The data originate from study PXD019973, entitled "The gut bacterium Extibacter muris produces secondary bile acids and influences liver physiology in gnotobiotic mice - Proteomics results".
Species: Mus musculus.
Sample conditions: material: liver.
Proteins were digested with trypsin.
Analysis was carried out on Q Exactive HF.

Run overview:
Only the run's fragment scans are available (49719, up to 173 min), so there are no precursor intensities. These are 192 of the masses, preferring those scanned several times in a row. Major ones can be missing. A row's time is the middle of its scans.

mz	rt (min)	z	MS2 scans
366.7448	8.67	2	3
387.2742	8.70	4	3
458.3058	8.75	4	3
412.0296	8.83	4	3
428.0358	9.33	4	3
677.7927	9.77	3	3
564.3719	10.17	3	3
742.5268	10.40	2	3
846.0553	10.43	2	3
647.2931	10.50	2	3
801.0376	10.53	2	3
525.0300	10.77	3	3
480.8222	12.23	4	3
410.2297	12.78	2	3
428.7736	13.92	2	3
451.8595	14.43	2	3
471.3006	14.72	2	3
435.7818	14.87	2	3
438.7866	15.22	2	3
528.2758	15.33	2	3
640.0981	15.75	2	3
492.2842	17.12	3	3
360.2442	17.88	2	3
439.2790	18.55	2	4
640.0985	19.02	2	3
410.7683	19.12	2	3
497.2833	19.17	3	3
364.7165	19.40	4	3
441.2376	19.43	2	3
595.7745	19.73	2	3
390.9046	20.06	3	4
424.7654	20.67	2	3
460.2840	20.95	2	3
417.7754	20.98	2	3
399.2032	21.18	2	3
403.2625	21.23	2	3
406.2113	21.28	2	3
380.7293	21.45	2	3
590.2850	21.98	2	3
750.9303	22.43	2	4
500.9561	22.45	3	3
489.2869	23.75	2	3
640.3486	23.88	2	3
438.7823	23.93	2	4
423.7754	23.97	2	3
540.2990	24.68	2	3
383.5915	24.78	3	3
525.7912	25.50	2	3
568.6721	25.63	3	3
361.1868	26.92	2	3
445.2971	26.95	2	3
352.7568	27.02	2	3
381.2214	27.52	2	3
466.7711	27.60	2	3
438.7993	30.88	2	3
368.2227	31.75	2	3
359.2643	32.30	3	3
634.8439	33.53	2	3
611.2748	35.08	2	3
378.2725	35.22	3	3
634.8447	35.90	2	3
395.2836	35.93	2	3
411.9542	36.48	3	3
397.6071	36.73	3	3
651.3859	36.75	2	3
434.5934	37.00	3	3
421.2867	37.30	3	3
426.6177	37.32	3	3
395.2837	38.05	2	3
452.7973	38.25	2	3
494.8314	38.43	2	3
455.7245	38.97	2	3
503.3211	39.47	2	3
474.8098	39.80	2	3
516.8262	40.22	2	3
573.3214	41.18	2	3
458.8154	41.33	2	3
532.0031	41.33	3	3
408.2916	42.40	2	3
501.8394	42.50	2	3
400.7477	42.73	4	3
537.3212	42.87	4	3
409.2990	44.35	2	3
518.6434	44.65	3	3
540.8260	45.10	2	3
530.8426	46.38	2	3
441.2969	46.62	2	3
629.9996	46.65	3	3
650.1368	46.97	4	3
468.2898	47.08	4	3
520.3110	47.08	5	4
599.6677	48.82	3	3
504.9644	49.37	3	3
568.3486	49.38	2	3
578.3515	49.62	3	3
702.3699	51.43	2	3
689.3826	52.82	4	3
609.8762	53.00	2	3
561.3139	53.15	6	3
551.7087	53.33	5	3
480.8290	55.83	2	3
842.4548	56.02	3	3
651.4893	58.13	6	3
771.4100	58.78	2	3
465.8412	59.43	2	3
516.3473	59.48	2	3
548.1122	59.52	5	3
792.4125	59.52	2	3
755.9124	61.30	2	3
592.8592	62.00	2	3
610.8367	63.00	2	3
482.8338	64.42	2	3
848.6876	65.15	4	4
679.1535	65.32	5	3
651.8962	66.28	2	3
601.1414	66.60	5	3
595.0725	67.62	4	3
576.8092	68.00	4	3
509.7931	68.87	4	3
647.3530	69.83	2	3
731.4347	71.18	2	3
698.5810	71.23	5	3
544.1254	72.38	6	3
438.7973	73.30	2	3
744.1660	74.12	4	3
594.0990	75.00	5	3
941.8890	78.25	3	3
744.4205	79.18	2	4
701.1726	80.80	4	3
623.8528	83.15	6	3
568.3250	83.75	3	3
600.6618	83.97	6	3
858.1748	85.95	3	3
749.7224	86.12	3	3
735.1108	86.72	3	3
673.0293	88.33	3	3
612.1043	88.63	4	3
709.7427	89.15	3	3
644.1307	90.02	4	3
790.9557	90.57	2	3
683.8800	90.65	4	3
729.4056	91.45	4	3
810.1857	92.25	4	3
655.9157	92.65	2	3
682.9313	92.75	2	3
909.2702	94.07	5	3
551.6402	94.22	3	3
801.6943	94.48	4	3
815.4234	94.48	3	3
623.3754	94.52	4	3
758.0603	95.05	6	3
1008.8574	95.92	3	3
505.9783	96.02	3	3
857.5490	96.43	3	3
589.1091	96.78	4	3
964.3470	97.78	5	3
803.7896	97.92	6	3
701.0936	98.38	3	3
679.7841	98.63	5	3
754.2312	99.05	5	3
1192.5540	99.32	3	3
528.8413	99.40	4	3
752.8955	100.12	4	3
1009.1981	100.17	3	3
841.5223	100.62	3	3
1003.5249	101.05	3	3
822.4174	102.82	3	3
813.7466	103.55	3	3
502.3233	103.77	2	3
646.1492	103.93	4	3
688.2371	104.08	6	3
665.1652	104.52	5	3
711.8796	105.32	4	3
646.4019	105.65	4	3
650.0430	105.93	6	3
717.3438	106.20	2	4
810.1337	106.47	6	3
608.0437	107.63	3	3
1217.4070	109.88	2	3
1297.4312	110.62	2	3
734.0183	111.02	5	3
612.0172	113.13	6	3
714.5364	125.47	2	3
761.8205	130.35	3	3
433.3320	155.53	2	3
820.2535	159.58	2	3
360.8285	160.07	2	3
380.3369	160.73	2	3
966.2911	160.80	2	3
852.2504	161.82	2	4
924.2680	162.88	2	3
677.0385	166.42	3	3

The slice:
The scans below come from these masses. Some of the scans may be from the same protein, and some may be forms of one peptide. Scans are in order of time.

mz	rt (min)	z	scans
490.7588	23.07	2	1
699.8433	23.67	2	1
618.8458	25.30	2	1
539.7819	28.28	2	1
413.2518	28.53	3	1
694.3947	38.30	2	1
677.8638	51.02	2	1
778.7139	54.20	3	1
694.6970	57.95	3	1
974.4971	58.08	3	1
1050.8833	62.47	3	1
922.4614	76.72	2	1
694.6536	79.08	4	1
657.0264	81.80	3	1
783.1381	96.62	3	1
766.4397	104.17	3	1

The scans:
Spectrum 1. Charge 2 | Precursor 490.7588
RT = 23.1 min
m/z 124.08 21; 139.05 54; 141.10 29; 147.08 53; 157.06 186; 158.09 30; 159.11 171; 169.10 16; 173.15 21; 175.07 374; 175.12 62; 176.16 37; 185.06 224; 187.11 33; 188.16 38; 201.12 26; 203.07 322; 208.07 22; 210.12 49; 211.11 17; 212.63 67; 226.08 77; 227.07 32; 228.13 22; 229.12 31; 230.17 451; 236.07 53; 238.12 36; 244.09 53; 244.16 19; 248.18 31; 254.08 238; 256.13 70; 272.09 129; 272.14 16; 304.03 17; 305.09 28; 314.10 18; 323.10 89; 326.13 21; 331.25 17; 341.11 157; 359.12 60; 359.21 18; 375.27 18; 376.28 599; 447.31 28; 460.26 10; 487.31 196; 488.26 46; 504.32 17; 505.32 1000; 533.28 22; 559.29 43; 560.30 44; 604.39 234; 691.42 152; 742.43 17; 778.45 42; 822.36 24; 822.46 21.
Ranking: {"DSSSVEK[+229.1629]": "secure"}
Source protein: Heterogeneous nuclear ribonucleoprotein A/B (Hnrnpab, Q99020)
Peaks accounted for: {"505.32": "y2+", "376.28": "y1+", "230.17": "cleaved tag", "175.07": "a2+", "203.07": "b2+", "604.39": "y3+", "185.06": "b2-H2O+", "487.31": "y2-H2O+", "159.11": "int. SV-CO", "691.42": "y4+", "272.09": "b3-H2O+", "359.12": "b4-H2O+", "778.45": "y5+", "187.11": "int. SV", "229.12": "int. VE", "201.12": "int. VE-CO", "211.11": "int. VE-H2O", "169.10": "int. SV-H2O"}

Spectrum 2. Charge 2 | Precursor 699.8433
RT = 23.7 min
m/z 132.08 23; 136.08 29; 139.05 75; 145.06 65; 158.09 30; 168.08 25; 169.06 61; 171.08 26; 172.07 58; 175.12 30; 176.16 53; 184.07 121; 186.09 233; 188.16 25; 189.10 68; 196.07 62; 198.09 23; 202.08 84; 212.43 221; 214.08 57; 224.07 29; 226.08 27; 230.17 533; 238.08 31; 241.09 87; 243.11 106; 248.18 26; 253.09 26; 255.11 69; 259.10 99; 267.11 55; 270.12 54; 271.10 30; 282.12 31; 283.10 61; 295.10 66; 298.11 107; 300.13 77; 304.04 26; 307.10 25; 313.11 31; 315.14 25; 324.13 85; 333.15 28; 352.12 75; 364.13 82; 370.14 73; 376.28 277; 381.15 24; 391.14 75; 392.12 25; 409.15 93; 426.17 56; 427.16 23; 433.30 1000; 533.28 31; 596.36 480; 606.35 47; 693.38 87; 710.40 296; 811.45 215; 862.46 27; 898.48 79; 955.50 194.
Ranking: {"GSGGGQGSTNYGK[+229.1629]": "secure"}
Source protein: Heterogeneous nuclear ribonucleoprotein A/B (Hnrnpab, Q99020)
Peaks accounted for: {"433.30": "y2+", "230.17": "cleaved tag", "596.36": "y3+", "710.40": "y4+", "376.28": "y1+", "186.09": "int. GQ", "811.45": "y5+", "955.50": "y7+", "184.07": "b3-H2O+", "298.11": "b5-H2O+", "243.11": "int. GGQ", "259.10": "b4+", "241.09": "b4-H2O+", "693.38": "y4-NH3+", "202.08": "b3+", "898.48": "y6+", "300.13": "int. GGGQ", "145.06": "b2+", "172.07": "int. GGG", "426.17": "b6-H2O+", "533.28": "y8-H2O++", "158.09": "int. GQ-CO", "136.08": "imm. Y", "427.16": "b6-NH3+"}

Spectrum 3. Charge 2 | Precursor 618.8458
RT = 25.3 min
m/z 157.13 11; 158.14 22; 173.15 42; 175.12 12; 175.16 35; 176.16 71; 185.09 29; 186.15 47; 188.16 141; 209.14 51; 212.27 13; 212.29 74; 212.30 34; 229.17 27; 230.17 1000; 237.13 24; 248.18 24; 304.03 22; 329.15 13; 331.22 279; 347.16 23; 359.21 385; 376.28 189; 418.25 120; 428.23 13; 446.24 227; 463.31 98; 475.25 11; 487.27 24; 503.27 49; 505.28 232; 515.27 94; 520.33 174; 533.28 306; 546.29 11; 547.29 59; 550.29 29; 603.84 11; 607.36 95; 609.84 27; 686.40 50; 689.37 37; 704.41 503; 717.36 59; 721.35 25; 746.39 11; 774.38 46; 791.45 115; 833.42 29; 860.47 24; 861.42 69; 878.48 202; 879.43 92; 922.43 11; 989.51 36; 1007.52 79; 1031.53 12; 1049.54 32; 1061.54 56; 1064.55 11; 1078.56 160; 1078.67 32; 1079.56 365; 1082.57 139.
Ranking: {"[+229.1629]-ESSPSGSK[+229.1629]": "secure"}
Source protein: MICOS complex subunit Mic19 (Chchd3, Q9CRB9)
Peaks accounted for: {"230.17": "cleaved tag", "704.41": "y5+", "359.21": "b1+", "533.28": "b3+", "331.22": "a1+", "505.28": "a3+", "446.24": "b2+", "878.48": "y7+", "376.28": "y1+", "520.33": "y3+", "418.25": "a2+", "791.45": "y6+", "463.31": "y2+", "607.36": "y4+", "515.27": "b3-H2O+", "861.42": "b7+", "717.36": "b5+", "686.40": "y5-H2O+", "774.38": "b6+", "689.37": "a5+", "833.42": "a7+", "185.09": "int. SP", "609.84": "prec-H2O++", "860.47": "y7-H2O+", "428.23": "b2-H2O+", "329.15": "int. SPSG", "746.39": "a6+"}

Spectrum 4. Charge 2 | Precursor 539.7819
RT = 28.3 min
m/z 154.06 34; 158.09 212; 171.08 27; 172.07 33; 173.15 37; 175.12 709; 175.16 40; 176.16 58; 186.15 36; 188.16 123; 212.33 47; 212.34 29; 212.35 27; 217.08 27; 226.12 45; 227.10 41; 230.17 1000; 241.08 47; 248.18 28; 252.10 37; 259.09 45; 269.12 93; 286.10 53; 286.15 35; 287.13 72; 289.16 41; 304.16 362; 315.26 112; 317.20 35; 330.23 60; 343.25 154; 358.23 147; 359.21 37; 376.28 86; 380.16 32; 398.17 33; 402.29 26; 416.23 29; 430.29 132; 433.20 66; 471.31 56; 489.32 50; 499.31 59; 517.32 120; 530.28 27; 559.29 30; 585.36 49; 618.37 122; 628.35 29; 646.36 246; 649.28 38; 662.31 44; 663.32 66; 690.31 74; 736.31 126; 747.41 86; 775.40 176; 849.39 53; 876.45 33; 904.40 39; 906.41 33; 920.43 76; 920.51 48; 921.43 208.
Ranking: {"[+229.1629]-ISSEEER": "secure"}
Source protein: MICOS complex subunit Mic19 (Chchd3, Q9CRB9)
Peaks accounted for: {"230.17": "cleaved tag", "175.12": "y1+", "304.16": "y2+", "646.36": "b4+", "158.09": "y1-NH3+", "775.40": "b5+", "343.25": "b1+", "430.29": "b2+", "736.31": "y6+", "618.37": "a4+", "517.32": "b3+", "315.26": "a1+", "747.41": "a5+", "287.13": "y2-NH3+", "433.20": "y3+", "499.31": "b3-H2O+", "489.32": "a3+", "241.08": "int. EE-H2O", "259.09": "int. EE", "649.28": "y5+", "286.15": "y2-H2O+", "628.35": "b4-H2O+", "217.08": "int. SE", "402.29": "a2+"}

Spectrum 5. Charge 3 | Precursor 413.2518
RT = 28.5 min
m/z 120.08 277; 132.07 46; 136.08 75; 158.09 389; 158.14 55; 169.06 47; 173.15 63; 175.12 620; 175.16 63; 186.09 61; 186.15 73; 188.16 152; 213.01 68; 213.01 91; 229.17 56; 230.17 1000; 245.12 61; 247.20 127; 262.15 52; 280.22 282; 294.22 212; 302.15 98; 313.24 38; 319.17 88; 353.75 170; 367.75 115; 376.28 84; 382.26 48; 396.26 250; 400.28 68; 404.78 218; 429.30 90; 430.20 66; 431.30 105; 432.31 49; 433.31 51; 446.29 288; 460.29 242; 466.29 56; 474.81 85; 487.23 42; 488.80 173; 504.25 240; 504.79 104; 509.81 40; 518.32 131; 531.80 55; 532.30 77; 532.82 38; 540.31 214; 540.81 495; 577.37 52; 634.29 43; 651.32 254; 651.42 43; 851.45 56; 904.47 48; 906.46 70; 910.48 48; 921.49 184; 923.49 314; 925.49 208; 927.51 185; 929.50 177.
Ranking: {"[+229.1629]-K[+229.1629]FGQGSR": "secure"}
Source protein: Small ribosomal subunit protein uS14 (Rps29, P62274)
Peaks accounted for: {"230.17": "cleaved tag", "175.12": "y1+", "158.09": "y1-NH3+", "120.08": "imm. F", "651.32": "y6+", "396.26": "b3++", "460.29": "b4++", "504.25": "y5+", "294.22": "b1++", "488.80": "b5++", "367.75": "b2++", "302.15": "y3-NH3+", "319.17": "y3+", "430.20": "y4-NH3+", "245.12": "y2-NH3+", "262.15": "y2+", "634.29": "y6-NH3+", "487.23": "y5-NH3+"}

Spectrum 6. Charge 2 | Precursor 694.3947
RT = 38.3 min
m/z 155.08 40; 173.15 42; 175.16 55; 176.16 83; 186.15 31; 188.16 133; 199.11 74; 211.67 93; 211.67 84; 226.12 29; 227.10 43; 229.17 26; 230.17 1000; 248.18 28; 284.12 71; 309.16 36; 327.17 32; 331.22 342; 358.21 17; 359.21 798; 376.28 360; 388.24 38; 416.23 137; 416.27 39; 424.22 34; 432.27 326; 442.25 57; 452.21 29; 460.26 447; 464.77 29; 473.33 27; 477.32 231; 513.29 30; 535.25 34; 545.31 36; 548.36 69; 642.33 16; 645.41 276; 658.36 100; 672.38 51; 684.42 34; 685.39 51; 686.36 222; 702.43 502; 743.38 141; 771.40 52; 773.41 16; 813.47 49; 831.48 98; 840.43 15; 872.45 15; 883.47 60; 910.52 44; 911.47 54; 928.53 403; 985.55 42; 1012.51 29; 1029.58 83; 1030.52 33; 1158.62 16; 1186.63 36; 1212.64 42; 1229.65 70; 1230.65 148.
Ranking: {"[+229.1629]-ETPEGPATK[+229.1629]": "secure"}
Source protein: Mitochondrial antiviral-signaling protein (Mavs, Q8VCF0)
Peaks accounted for: {"230.17": "cleaved tag", "359.21": "b1+", "702.43": "y5+", "460.26": "b2+", "928.53": "y7+", "376.28": "y1+", "331.22": "a1+", "432.27": "a2+", "645.41": "y4+", "477.32": "y2+", "686.36": "b4+", "743.38": "b5+", "658.36": "a4+", "831.48": "y6+", "1029.58": "y8+", "199.11": "int. TP", "284.12": "int. PEG", "548.36": "y3+", "883.47": "a7+", "442.25": "b2-H2O+", "911.47": "b7+", "685.39": "prec-H2O++", "813.47": "y6-H2O+", "910.52": "y7-H2O+", "227.10": "int. PE", "155.08": "int. GP", "684.42": "y5-H2O+", "327.17": "int. GPAT", "452.21": "int. PEGPA", "464.77": "y7++", "1012.51": "b8+", "226.12": "int. GPA", "840.43": "b6+"}

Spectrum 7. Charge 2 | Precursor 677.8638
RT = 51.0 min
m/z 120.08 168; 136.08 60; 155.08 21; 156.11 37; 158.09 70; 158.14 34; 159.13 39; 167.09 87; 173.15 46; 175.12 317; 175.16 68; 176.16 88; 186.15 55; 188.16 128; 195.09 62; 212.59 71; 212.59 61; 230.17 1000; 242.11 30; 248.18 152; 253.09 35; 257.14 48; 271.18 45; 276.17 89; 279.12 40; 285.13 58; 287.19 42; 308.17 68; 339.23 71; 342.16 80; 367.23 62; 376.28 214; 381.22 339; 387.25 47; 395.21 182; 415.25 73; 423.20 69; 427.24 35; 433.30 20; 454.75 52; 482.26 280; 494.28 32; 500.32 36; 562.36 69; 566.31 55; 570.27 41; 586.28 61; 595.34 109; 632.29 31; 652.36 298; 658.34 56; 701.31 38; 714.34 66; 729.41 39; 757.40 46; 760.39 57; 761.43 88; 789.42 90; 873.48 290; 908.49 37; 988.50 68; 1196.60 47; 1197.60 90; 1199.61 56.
Ranking: {"[+229.1629]-HDLGHFMLR": "secure"}
Source protein: Flavin reductase (NADPH) (Blvrb, Q923D2)
Peaks accounted for: {"230.17": "cleaved tag", "175.12": "y1+", "652.36": "b4+", "873.48": "y7+", "482.26": "b2+", "395.21": "b5++", "120.08": "imm. F", "595.34": "b3+", "789.42": "b5+", "761.43": "a5+", "342.16": "int. GHF", "339.23": "a1+", "158.09": "y1-NH3+", "423.20": "int. DLGH", "308.17": "int. LGH", "988.50": "y8+", "367.23": "b1+", "760.39": "y6+", "566.31": "y4+", "271.18": "y2-NH3+"}

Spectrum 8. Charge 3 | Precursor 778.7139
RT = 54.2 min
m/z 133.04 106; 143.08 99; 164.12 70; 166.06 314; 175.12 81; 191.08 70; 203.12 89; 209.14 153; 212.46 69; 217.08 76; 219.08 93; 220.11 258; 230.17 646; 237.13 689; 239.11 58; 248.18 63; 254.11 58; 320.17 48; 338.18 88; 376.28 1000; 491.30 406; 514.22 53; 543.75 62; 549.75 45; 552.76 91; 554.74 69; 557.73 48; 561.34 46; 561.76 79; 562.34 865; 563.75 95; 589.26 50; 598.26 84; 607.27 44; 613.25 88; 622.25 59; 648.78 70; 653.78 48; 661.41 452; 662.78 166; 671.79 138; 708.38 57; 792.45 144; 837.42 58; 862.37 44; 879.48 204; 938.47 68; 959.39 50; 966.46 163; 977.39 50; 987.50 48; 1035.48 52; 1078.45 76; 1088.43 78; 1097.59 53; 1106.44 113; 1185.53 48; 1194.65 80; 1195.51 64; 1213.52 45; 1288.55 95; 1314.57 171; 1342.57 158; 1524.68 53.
Ranking: {"VHTVRDEEC[+57.0215]SELSMVADK[+229.1629]": "secure"}
Source protein: Major urinary protein 17 (Mup17, B5X0G2)
Peaks accounted for: {"376.28": "y1+", "562.34": "y3+", "237.13": "b2+", "230.17": "cleaved tag", "661.41": "y4+", "491.30": "y2+", "879.48": "y6+", "1314.57": "a11+", "662.78": "b11-H2O++", "966.46": "b8+", "1342.57": "b11+", "209.14": "a2+", "792.45": "y5+", "671.79": "b11++", "133.04": "imm. C(cam)", "563.75": "b9++", "219.08": "int. SM", "338.18": "b3+", "598.26": "b10-H2O++", "217.08": "int. SE", "191.08": "int. SM-CO", "554.74": "b9-H2O++", "938.47": "a8+", "1195.51": "b10-H2O+", "837.42": "b7+", "239.11": "int. HT", "708.38": "b6+", "1524.68": "b13-H2O+", "1185.53": "a10+", "320.17": "b3-H2O+", "1213.52": "b10+", "607.27": "b10++"}

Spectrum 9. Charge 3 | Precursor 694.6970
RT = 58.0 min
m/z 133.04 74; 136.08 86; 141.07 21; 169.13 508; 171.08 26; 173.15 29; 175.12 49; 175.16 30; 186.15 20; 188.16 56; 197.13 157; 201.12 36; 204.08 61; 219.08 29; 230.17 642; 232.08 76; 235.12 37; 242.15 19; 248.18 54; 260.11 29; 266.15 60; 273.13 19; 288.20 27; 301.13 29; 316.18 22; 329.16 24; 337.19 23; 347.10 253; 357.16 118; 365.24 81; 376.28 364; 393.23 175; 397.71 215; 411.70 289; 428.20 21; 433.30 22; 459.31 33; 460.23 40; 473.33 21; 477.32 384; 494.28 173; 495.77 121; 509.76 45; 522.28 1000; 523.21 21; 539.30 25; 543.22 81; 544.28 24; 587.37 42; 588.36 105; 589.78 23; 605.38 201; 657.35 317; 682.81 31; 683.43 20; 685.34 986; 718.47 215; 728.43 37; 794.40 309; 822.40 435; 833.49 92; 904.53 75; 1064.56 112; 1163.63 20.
Ranking: {"[+229.1629]-YEYHPVC[+57.0215]ADLQTK[+229.1629]": "secure"}
Source protein: MICOS complex subunit Mic19 (Chchd3, Q9CRB9)
Peaks accounted for: {"522.28": "b2+", "685.34": "b3+", "230.17": "cleaved tag", "169.13": "int. PV-CO", "822.40": "b4+", "477.32": "y2+", "376.28": "y1+", "657.35": "a3+", "794.40": "a4+", "411.70": "b4++", "347.10": "int. C[+57.0215]AD", "718.47": "y4+", "605.38": "y3+", "393.23": "b1+", "494.28": "a2+", "197.13": "int. PV", "357.16": "int. PVC[+57.0215]", "1064.56": "y7+", "588.36": "y3-NH3+", "833.49": "y5+", "136.08": "imm. Y", "543.22": "int. PVC[+57.0215]AD", "365.24": "a1+", "232.08": "int. C[+57.0215]A", "904.53": "y6+", "133.04": "imm. C(cam)", "204.08": "int. C[+57.0215]A-CO", "509.76": "b6++", "587.37": "y3-H2O+", "460.23": "b5++", "235.12": "int. HP", "459.31": "y2-H2O+", "682.81": "b9++", "301.13": "int. YH", "260.11": "int. VC[+57.0215]", "589.78": "b7++", "428.20": "int. PVC[+57.0215]A", "1163.63": "y8+", "242.15": "int. LQ", "273.13": "int. YH-CO"}

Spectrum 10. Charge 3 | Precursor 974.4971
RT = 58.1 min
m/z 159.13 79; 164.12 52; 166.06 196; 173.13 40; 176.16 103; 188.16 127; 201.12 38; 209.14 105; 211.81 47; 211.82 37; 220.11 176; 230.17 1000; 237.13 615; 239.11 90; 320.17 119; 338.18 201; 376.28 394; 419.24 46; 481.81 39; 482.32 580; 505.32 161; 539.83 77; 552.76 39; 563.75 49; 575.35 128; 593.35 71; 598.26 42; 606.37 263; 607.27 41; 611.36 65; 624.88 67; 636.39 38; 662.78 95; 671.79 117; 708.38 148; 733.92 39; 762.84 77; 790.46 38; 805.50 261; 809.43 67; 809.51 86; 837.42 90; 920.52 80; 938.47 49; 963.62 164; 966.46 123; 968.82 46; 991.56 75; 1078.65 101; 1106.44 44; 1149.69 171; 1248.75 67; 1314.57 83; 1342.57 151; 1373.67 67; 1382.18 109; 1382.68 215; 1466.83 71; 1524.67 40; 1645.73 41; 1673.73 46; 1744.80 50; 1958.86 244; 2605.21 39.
Against scan 8, the neutral mass is about 587.35 Da heavier. The peaks in common include scan 8's b6+, b7+, b8+, b9++, b10++, b11+, b11++ and y1+. Moved by the same mass: that scan's y2+ to 1078.65 (y5+ here), y3+ to 1149.69 (y6+ here), y4+ to 1248.75 (y7+ here), y6+ to 1466.83 (y9+ here).
Ranking: {"VHTVRDEEC[+57.0215]SELSMVADK[+229.1629]TEK[+229.1629]": "secure"}
Source protein: Major urinary protein 17 (Mup17, B5X0G2)
Peaks accounted for: {"230.17": "cleaved tag", "237.13": "b2+", "482.32": "y4++", "376.28": "y1+", "606.37": "y3+", "1958.86": "b17+", "338.18": "b3+", "1149.69": "y6+", "963.62": "y4+", "505.32": "y2+", "1342.57": "b11+", "708.38": "b6+", "575.35": "y6++", "966.46": "b8+", "320.17": "b3-H2O+", "671.79": "b11++", "209.14": "a2+", "1078.65": "y5+", "662.78": "b11-H2O++", "837.42": "b7+", "239.11": "int. HT", "1314.57": "a11+", "762.84": "b13-H2O++", "539.83": "y5++", "1466.83": "y9+", "593.35": "b5+", "624.88": "y7++", "1248.75": "y7+", "809.43": "a7+", "938.47": "a8+", "563.75": "b9++", "1673.73": "b14+", "419.24": "b4-H2O+", "968.82": "prec-NH3+++", "598.26": "b10-H2O++", "1645.73": "a14+", "607.27": "b10++", "173.13": "int. TV-CO", "1524.67": "b13-H2O+", "733.92": "y9++", "201.12": "int. TV", "790.46": "y10++"}

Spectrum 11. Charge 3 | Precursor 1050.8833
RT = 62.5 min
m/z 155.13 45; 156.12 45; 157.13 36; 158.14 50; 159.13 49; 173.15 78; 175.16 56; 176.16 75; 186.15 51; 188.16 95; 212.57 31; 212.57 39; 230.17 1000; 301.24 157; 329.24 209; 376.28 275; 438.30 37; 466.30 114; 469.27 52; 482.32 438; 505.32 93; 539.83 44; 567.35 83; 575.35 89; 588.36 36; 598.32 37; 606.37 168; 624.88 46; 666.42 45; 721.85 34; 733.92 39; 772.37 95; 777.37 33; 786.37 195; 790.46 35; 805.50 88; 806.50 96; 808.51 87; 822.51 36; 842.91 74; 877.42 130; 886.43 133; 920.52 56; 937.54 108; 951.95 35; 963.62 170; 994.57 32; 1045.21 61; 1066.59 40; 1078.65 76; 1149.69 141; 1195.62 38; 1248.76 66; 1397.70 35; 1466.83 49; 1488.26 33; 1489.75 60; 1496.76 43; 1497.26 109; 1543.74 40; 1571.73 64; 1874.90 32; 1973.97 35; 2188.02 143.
Compared with scan 10, this peptide measures about 229.16 Da heavier. Recurring here: that scan's y5++, y6+, y6++, y7+, y7++, y9+, y9++ and y10++. Moved by the same mass: scan 10's b2+ to 466.30, b3+ to 567.35, b5+ to 822.51, b6+ to 937.54, b7+ to 1066.59.
Ranking: {"[+229.1629]-VHTVRDEEC[+57.0215]SELSMVADK[+229.1629]TEK[+229.1629]": "secure"}
Source protein: Major urinary protein 17 (Mup17, B5X0G2)
Peaks accounted for: {"230.17": "cleaved tag", "482.32": "y4++", "376.28": "y1+", "329.24": "b1+", "786.37": "b11++", "963.62": "y4+", "606.37": "y3+", "301.24": "a1+", "2188.02": "b17+", "1149.69": "y6+", "886.43": "b13++", "877.42": "b13-H2O++", "466.30": "b2+", "937.54": "b6+", "505.32": "y2+", "575.35": "y6++", "567.35": "b3+", "1078.65": "y5+", "842.91": "b12++", "1248.76": "y7+", "1571.73": "b11+", "1045.21": "prec-NH3+++", "920.52": "b6-NH3+", "469.27": "b6++", "1466.83": "y9+", "624.88": "y7++", "666.42": "b4+", "539.83": "y5++", "1066.59": "b7+", "1543.74": "a11+", "733.92": "y9++", "1195.62": "b8+", "598.32": "b8++", "438.30": "a2+", "822.51": "b5+", "588.36": "y3-H2O+", "951.95": "b14++", "790.46": "y10++", "721.85": "b10++", "777.37": "b11-H2O++"}

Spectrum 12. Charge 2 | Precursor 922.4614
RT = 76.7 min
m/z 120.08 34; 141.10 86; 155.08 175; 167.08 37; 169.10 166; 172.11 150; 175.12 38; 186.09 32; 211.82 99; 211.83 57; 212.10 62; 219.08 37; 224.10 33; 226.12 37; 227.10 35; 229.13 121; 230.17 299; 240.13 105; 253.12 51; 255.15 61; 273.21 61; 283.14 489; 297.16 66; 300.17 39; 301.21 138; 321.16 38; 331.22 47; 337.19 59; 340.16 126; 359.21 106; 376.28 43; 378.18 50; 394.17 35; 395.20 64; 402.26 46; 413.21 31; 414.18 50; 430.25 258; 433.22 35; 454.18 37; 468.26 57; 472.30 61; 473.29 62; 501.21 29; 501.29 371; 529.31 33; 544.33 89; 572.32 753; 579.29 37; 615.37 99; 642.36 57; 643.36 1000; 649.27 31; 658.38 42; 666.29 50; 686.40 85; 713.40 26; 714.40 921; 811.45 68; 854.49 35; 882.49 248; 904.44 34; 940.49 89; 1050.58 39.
Ranking: no reliable match

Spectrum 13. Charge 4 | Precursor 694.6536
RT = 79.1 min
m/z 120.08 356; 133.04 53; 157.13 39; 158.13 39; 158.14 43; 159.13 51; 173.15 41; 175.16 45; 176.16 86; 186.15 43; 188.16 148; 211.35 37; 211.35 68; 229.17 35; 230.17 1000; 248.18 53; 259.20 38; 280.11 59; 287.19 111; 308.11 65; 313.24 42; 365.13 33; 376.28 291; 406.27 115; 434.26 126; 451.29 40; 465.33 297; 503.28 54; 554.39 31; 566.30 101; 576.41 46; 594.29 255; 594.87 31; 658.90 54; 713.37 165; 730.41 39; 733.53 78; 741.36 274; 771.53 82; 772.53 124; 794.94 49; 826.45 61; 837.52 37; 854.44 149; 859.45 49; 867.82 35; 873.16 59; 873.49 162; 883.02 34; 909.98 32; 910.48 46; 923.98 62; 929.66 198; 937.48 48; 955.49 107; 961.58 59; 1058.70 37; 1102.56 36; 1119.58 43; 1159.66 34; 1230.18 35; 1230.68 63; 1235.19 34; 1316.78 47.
Ranking: {"[+229.1629]-GFC[+57.0215]FITFK[+229.1629]EEEPVK[+229.1629]K[+229.1629]": "secure"}
Source protein: Heterogeneous nuclear ribonucleoprotein D0 (Hnrnpd, Q60668)
Peaks accounted for: {"230.17": "cleaved tag", "120.08": "imm. F", "465.33": "y4++", "376.28": "y1+", "741.36": "b4+", "594.29": "b3+", "929.66": "y4+", "713.37": "a4+", "854.44": "b5+", "434.26": "b2+", "406.27": "a2+", "287.19": "b1+", "955.49": "b6+", "566.30": "a3+", "733.53": "y2+", "308.11": "int. FC[+57.0215]", "923.98": "b11++", "826.45": "a5+", "280.11": "int. FC[+57.0215]-CO", "961.58": "y10++", "658.90": "y7++", "133.04": "imm. C(cam)", "859.45": "b10++", "794.94": "b9++", "937.48": "b6-H2O+", "1316.78": "y7+", "730.41": "b8++", "259.20": "a1+", "1058.70": "y5+", "837.52": "y8++", "1102.56": "b7+", "554.39": "int. PVK[+229.1629]"}

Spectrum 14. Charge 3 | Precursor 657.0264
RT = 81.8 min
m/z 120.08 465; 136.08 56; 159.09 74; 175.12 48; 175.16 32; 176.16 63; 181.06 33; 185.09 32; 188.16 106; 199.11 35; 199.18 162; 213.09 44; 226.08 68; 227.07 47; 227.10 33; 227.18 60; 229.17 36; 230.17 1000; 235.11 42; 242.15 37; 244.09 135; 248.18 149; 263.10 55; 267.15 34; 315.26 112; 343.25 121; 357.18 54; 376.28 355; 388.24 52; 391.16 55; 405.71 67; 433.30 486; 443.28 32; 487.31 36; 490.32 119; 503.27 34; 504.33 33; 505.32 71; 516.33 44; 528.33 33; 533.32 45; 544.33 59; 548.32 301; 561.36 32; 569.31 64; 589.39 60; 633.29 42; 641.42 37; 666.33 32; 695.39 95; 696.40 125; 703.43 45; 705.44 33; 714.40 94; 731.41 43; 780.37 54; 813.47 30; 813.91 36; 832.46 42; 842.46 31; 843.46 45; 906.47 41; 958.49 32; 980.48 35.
Ranking: {"[+229.1629]-IFVGGLSPDTPEEK[+229.1629] plus a sodium ion in place of a proton (+21.982 Da), site not determined": "probable"}
Source protein: Heterogeneous nuclear ribonucleoprotein D0 (Hnrnpd, Q60668)
Peaks accounted for: {"230.17": "cleaved tag", "120.08": "imm. F", "376.28": "y1+", "343.25": "b1+", "490.32": "b2+", "315.26": "a1+", "505.32": "y2+", "589.39": "b3+", "703.43": "b5+", "731.41": "y4+", "832.46": "y5+", "487.31": "y2-H2O+", "813.91": "y13++"}

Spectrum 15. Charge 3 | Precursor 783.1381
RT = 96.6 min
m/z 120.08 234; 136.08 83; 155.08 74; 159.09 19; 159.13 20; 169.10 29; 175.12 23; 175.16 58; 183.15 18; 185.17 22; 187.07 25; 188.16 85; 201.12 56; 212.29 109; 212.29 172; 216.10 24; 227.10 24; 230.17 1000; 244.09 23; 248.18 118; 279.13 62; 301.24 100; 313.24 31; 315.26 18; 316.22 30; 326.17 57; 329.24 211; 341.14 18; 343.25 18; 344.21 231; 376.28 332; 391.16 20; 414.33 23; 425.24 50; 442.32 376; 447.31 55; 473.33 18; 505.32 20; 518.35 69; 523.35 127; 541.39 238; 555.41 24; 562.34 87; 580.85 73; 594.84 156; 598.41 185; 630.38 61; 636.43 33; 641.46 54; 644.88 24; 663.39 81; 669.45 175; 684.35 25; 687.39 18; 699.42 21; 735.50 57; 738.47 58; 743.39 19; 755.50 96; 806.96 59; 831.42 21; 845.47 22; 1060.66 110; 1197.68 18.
Ranking: {"[+229.1629]-NPENFK[+229.1629]VPLDVIFK[+229.1629]": "secure"}
Source protein: Lysosome-associated membrane glycoprotein 2 (Lamp2, P17047)
Peaks accounted for: {"230.17": "cleaved tag", "376.28": "y1+", "120.08": "imm. F", "344.21": "b1+", "594.84": "b6++", "523.35": "y2+", "1060.66": "y7+", "806.96": "b10++", "326.17": "int. PLD", "735.50": "y4+", "425.24": "int. VPLD", "636.43": "y3+", "316.22": "a1+", "684.35": "b4+", "845.47": "int. PENFK[+229.1629]", "831.42": "b5+", "391.16": "int. ENF", "341.14": "int. PEN"}

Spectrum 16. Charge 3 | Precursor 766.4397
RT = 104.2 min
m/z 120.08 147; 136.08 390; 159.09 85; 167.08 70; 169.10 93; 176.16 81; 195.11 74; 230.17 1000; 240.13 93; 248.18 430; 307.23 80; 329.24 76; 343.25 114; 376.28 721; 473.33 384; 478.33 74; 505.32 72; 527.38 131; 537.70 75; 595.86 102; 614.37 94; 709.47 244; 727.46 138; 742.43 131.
Ranking: no peptide assigned

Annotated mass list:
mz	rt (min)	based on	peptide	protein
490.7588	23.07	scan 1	DSSSVEK[+229.1629]	Hnrnpab
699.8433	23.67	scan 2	GSGGGQGSTNYGK[+229.1629]	Hnrnpab
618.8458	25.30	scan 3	[+229.1629]-ESSPSGSK[+229.1629]	Chchd3
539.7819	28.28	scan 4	[+229.1629]-ISSEEER	Chchd3
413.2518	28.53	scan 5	[+229.1629]-K[+229.1629]FGQGSR	Rps29
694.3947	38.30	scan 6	[+229.1629]-ETPEGPATK[+229.1629]	Mavs
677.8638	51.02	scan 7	[+229.1629]-HDLGHFMLR	Blvrb
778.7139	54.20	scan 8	VHTVRDEEC[+57.0215]SELSMVADK[+229.1629]	Mup17
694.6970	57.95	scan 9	[+229.1629]-YEYHPVC[+57.0215]ADLQTK[+229.1629]	Chchd3
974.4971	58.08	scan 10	VHTVRDEEC[+57.0215]SELSMVADK[+229.1629]TEK[+229.1629]	Mup17
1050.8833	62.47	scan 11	[+229.1629]-VHTVRDEEC[+57.0215]SELSMVADK[+229.1629]TEK[+229.1629]	Mup17
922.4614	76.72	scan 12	unassigned	-
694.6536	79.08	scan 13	[+229.1629]-GFC[+57.0215]FITFK[+229.1629]EEEPVK[+229.1629]K[+229.1629]	Hnrnpd
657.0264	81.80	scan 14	[+229.1629]-IFVGGLSPDTPEEK[+229.1629] and a sodium ion in place of a proton (+21.982 Da), position not fixed by the fragments	Hnrnpd
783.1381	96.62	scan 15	[+229.1629]-NPENFK[+229.1629]VPLDVIFK[+229.1629]	Lamp2
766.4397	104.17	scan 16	unassigned	-

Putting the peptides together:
- Scans 1 and 2: 2 peptides of Heterogeneous nuclear ribonucleoprotein A/B (Hnrnpab, Q99020). These scans cover residues 125-131 and 259-271 of its 285 residues.
- Scans 3, 4 and 9: 3 peptides of MICOS complex subunit Mic19 (Chchd3, Q9CRB9). These scans cover residues 38-45, 111-117 and 177-189 of its 227 residues.
- Scans 8, 10 and 11: 2 peptides of Major urinary protein 17 (Mup17, B5X0G2). These scans cover residues 74-94 of its 180 residues.
- Scans 13 and 14: 2 peptides of Heterogeneous nuclear ribonucleoprotein D0 (Hnrnpd, Q60668). These scans cover residues 184-197 and 224-238 of its 355 residues.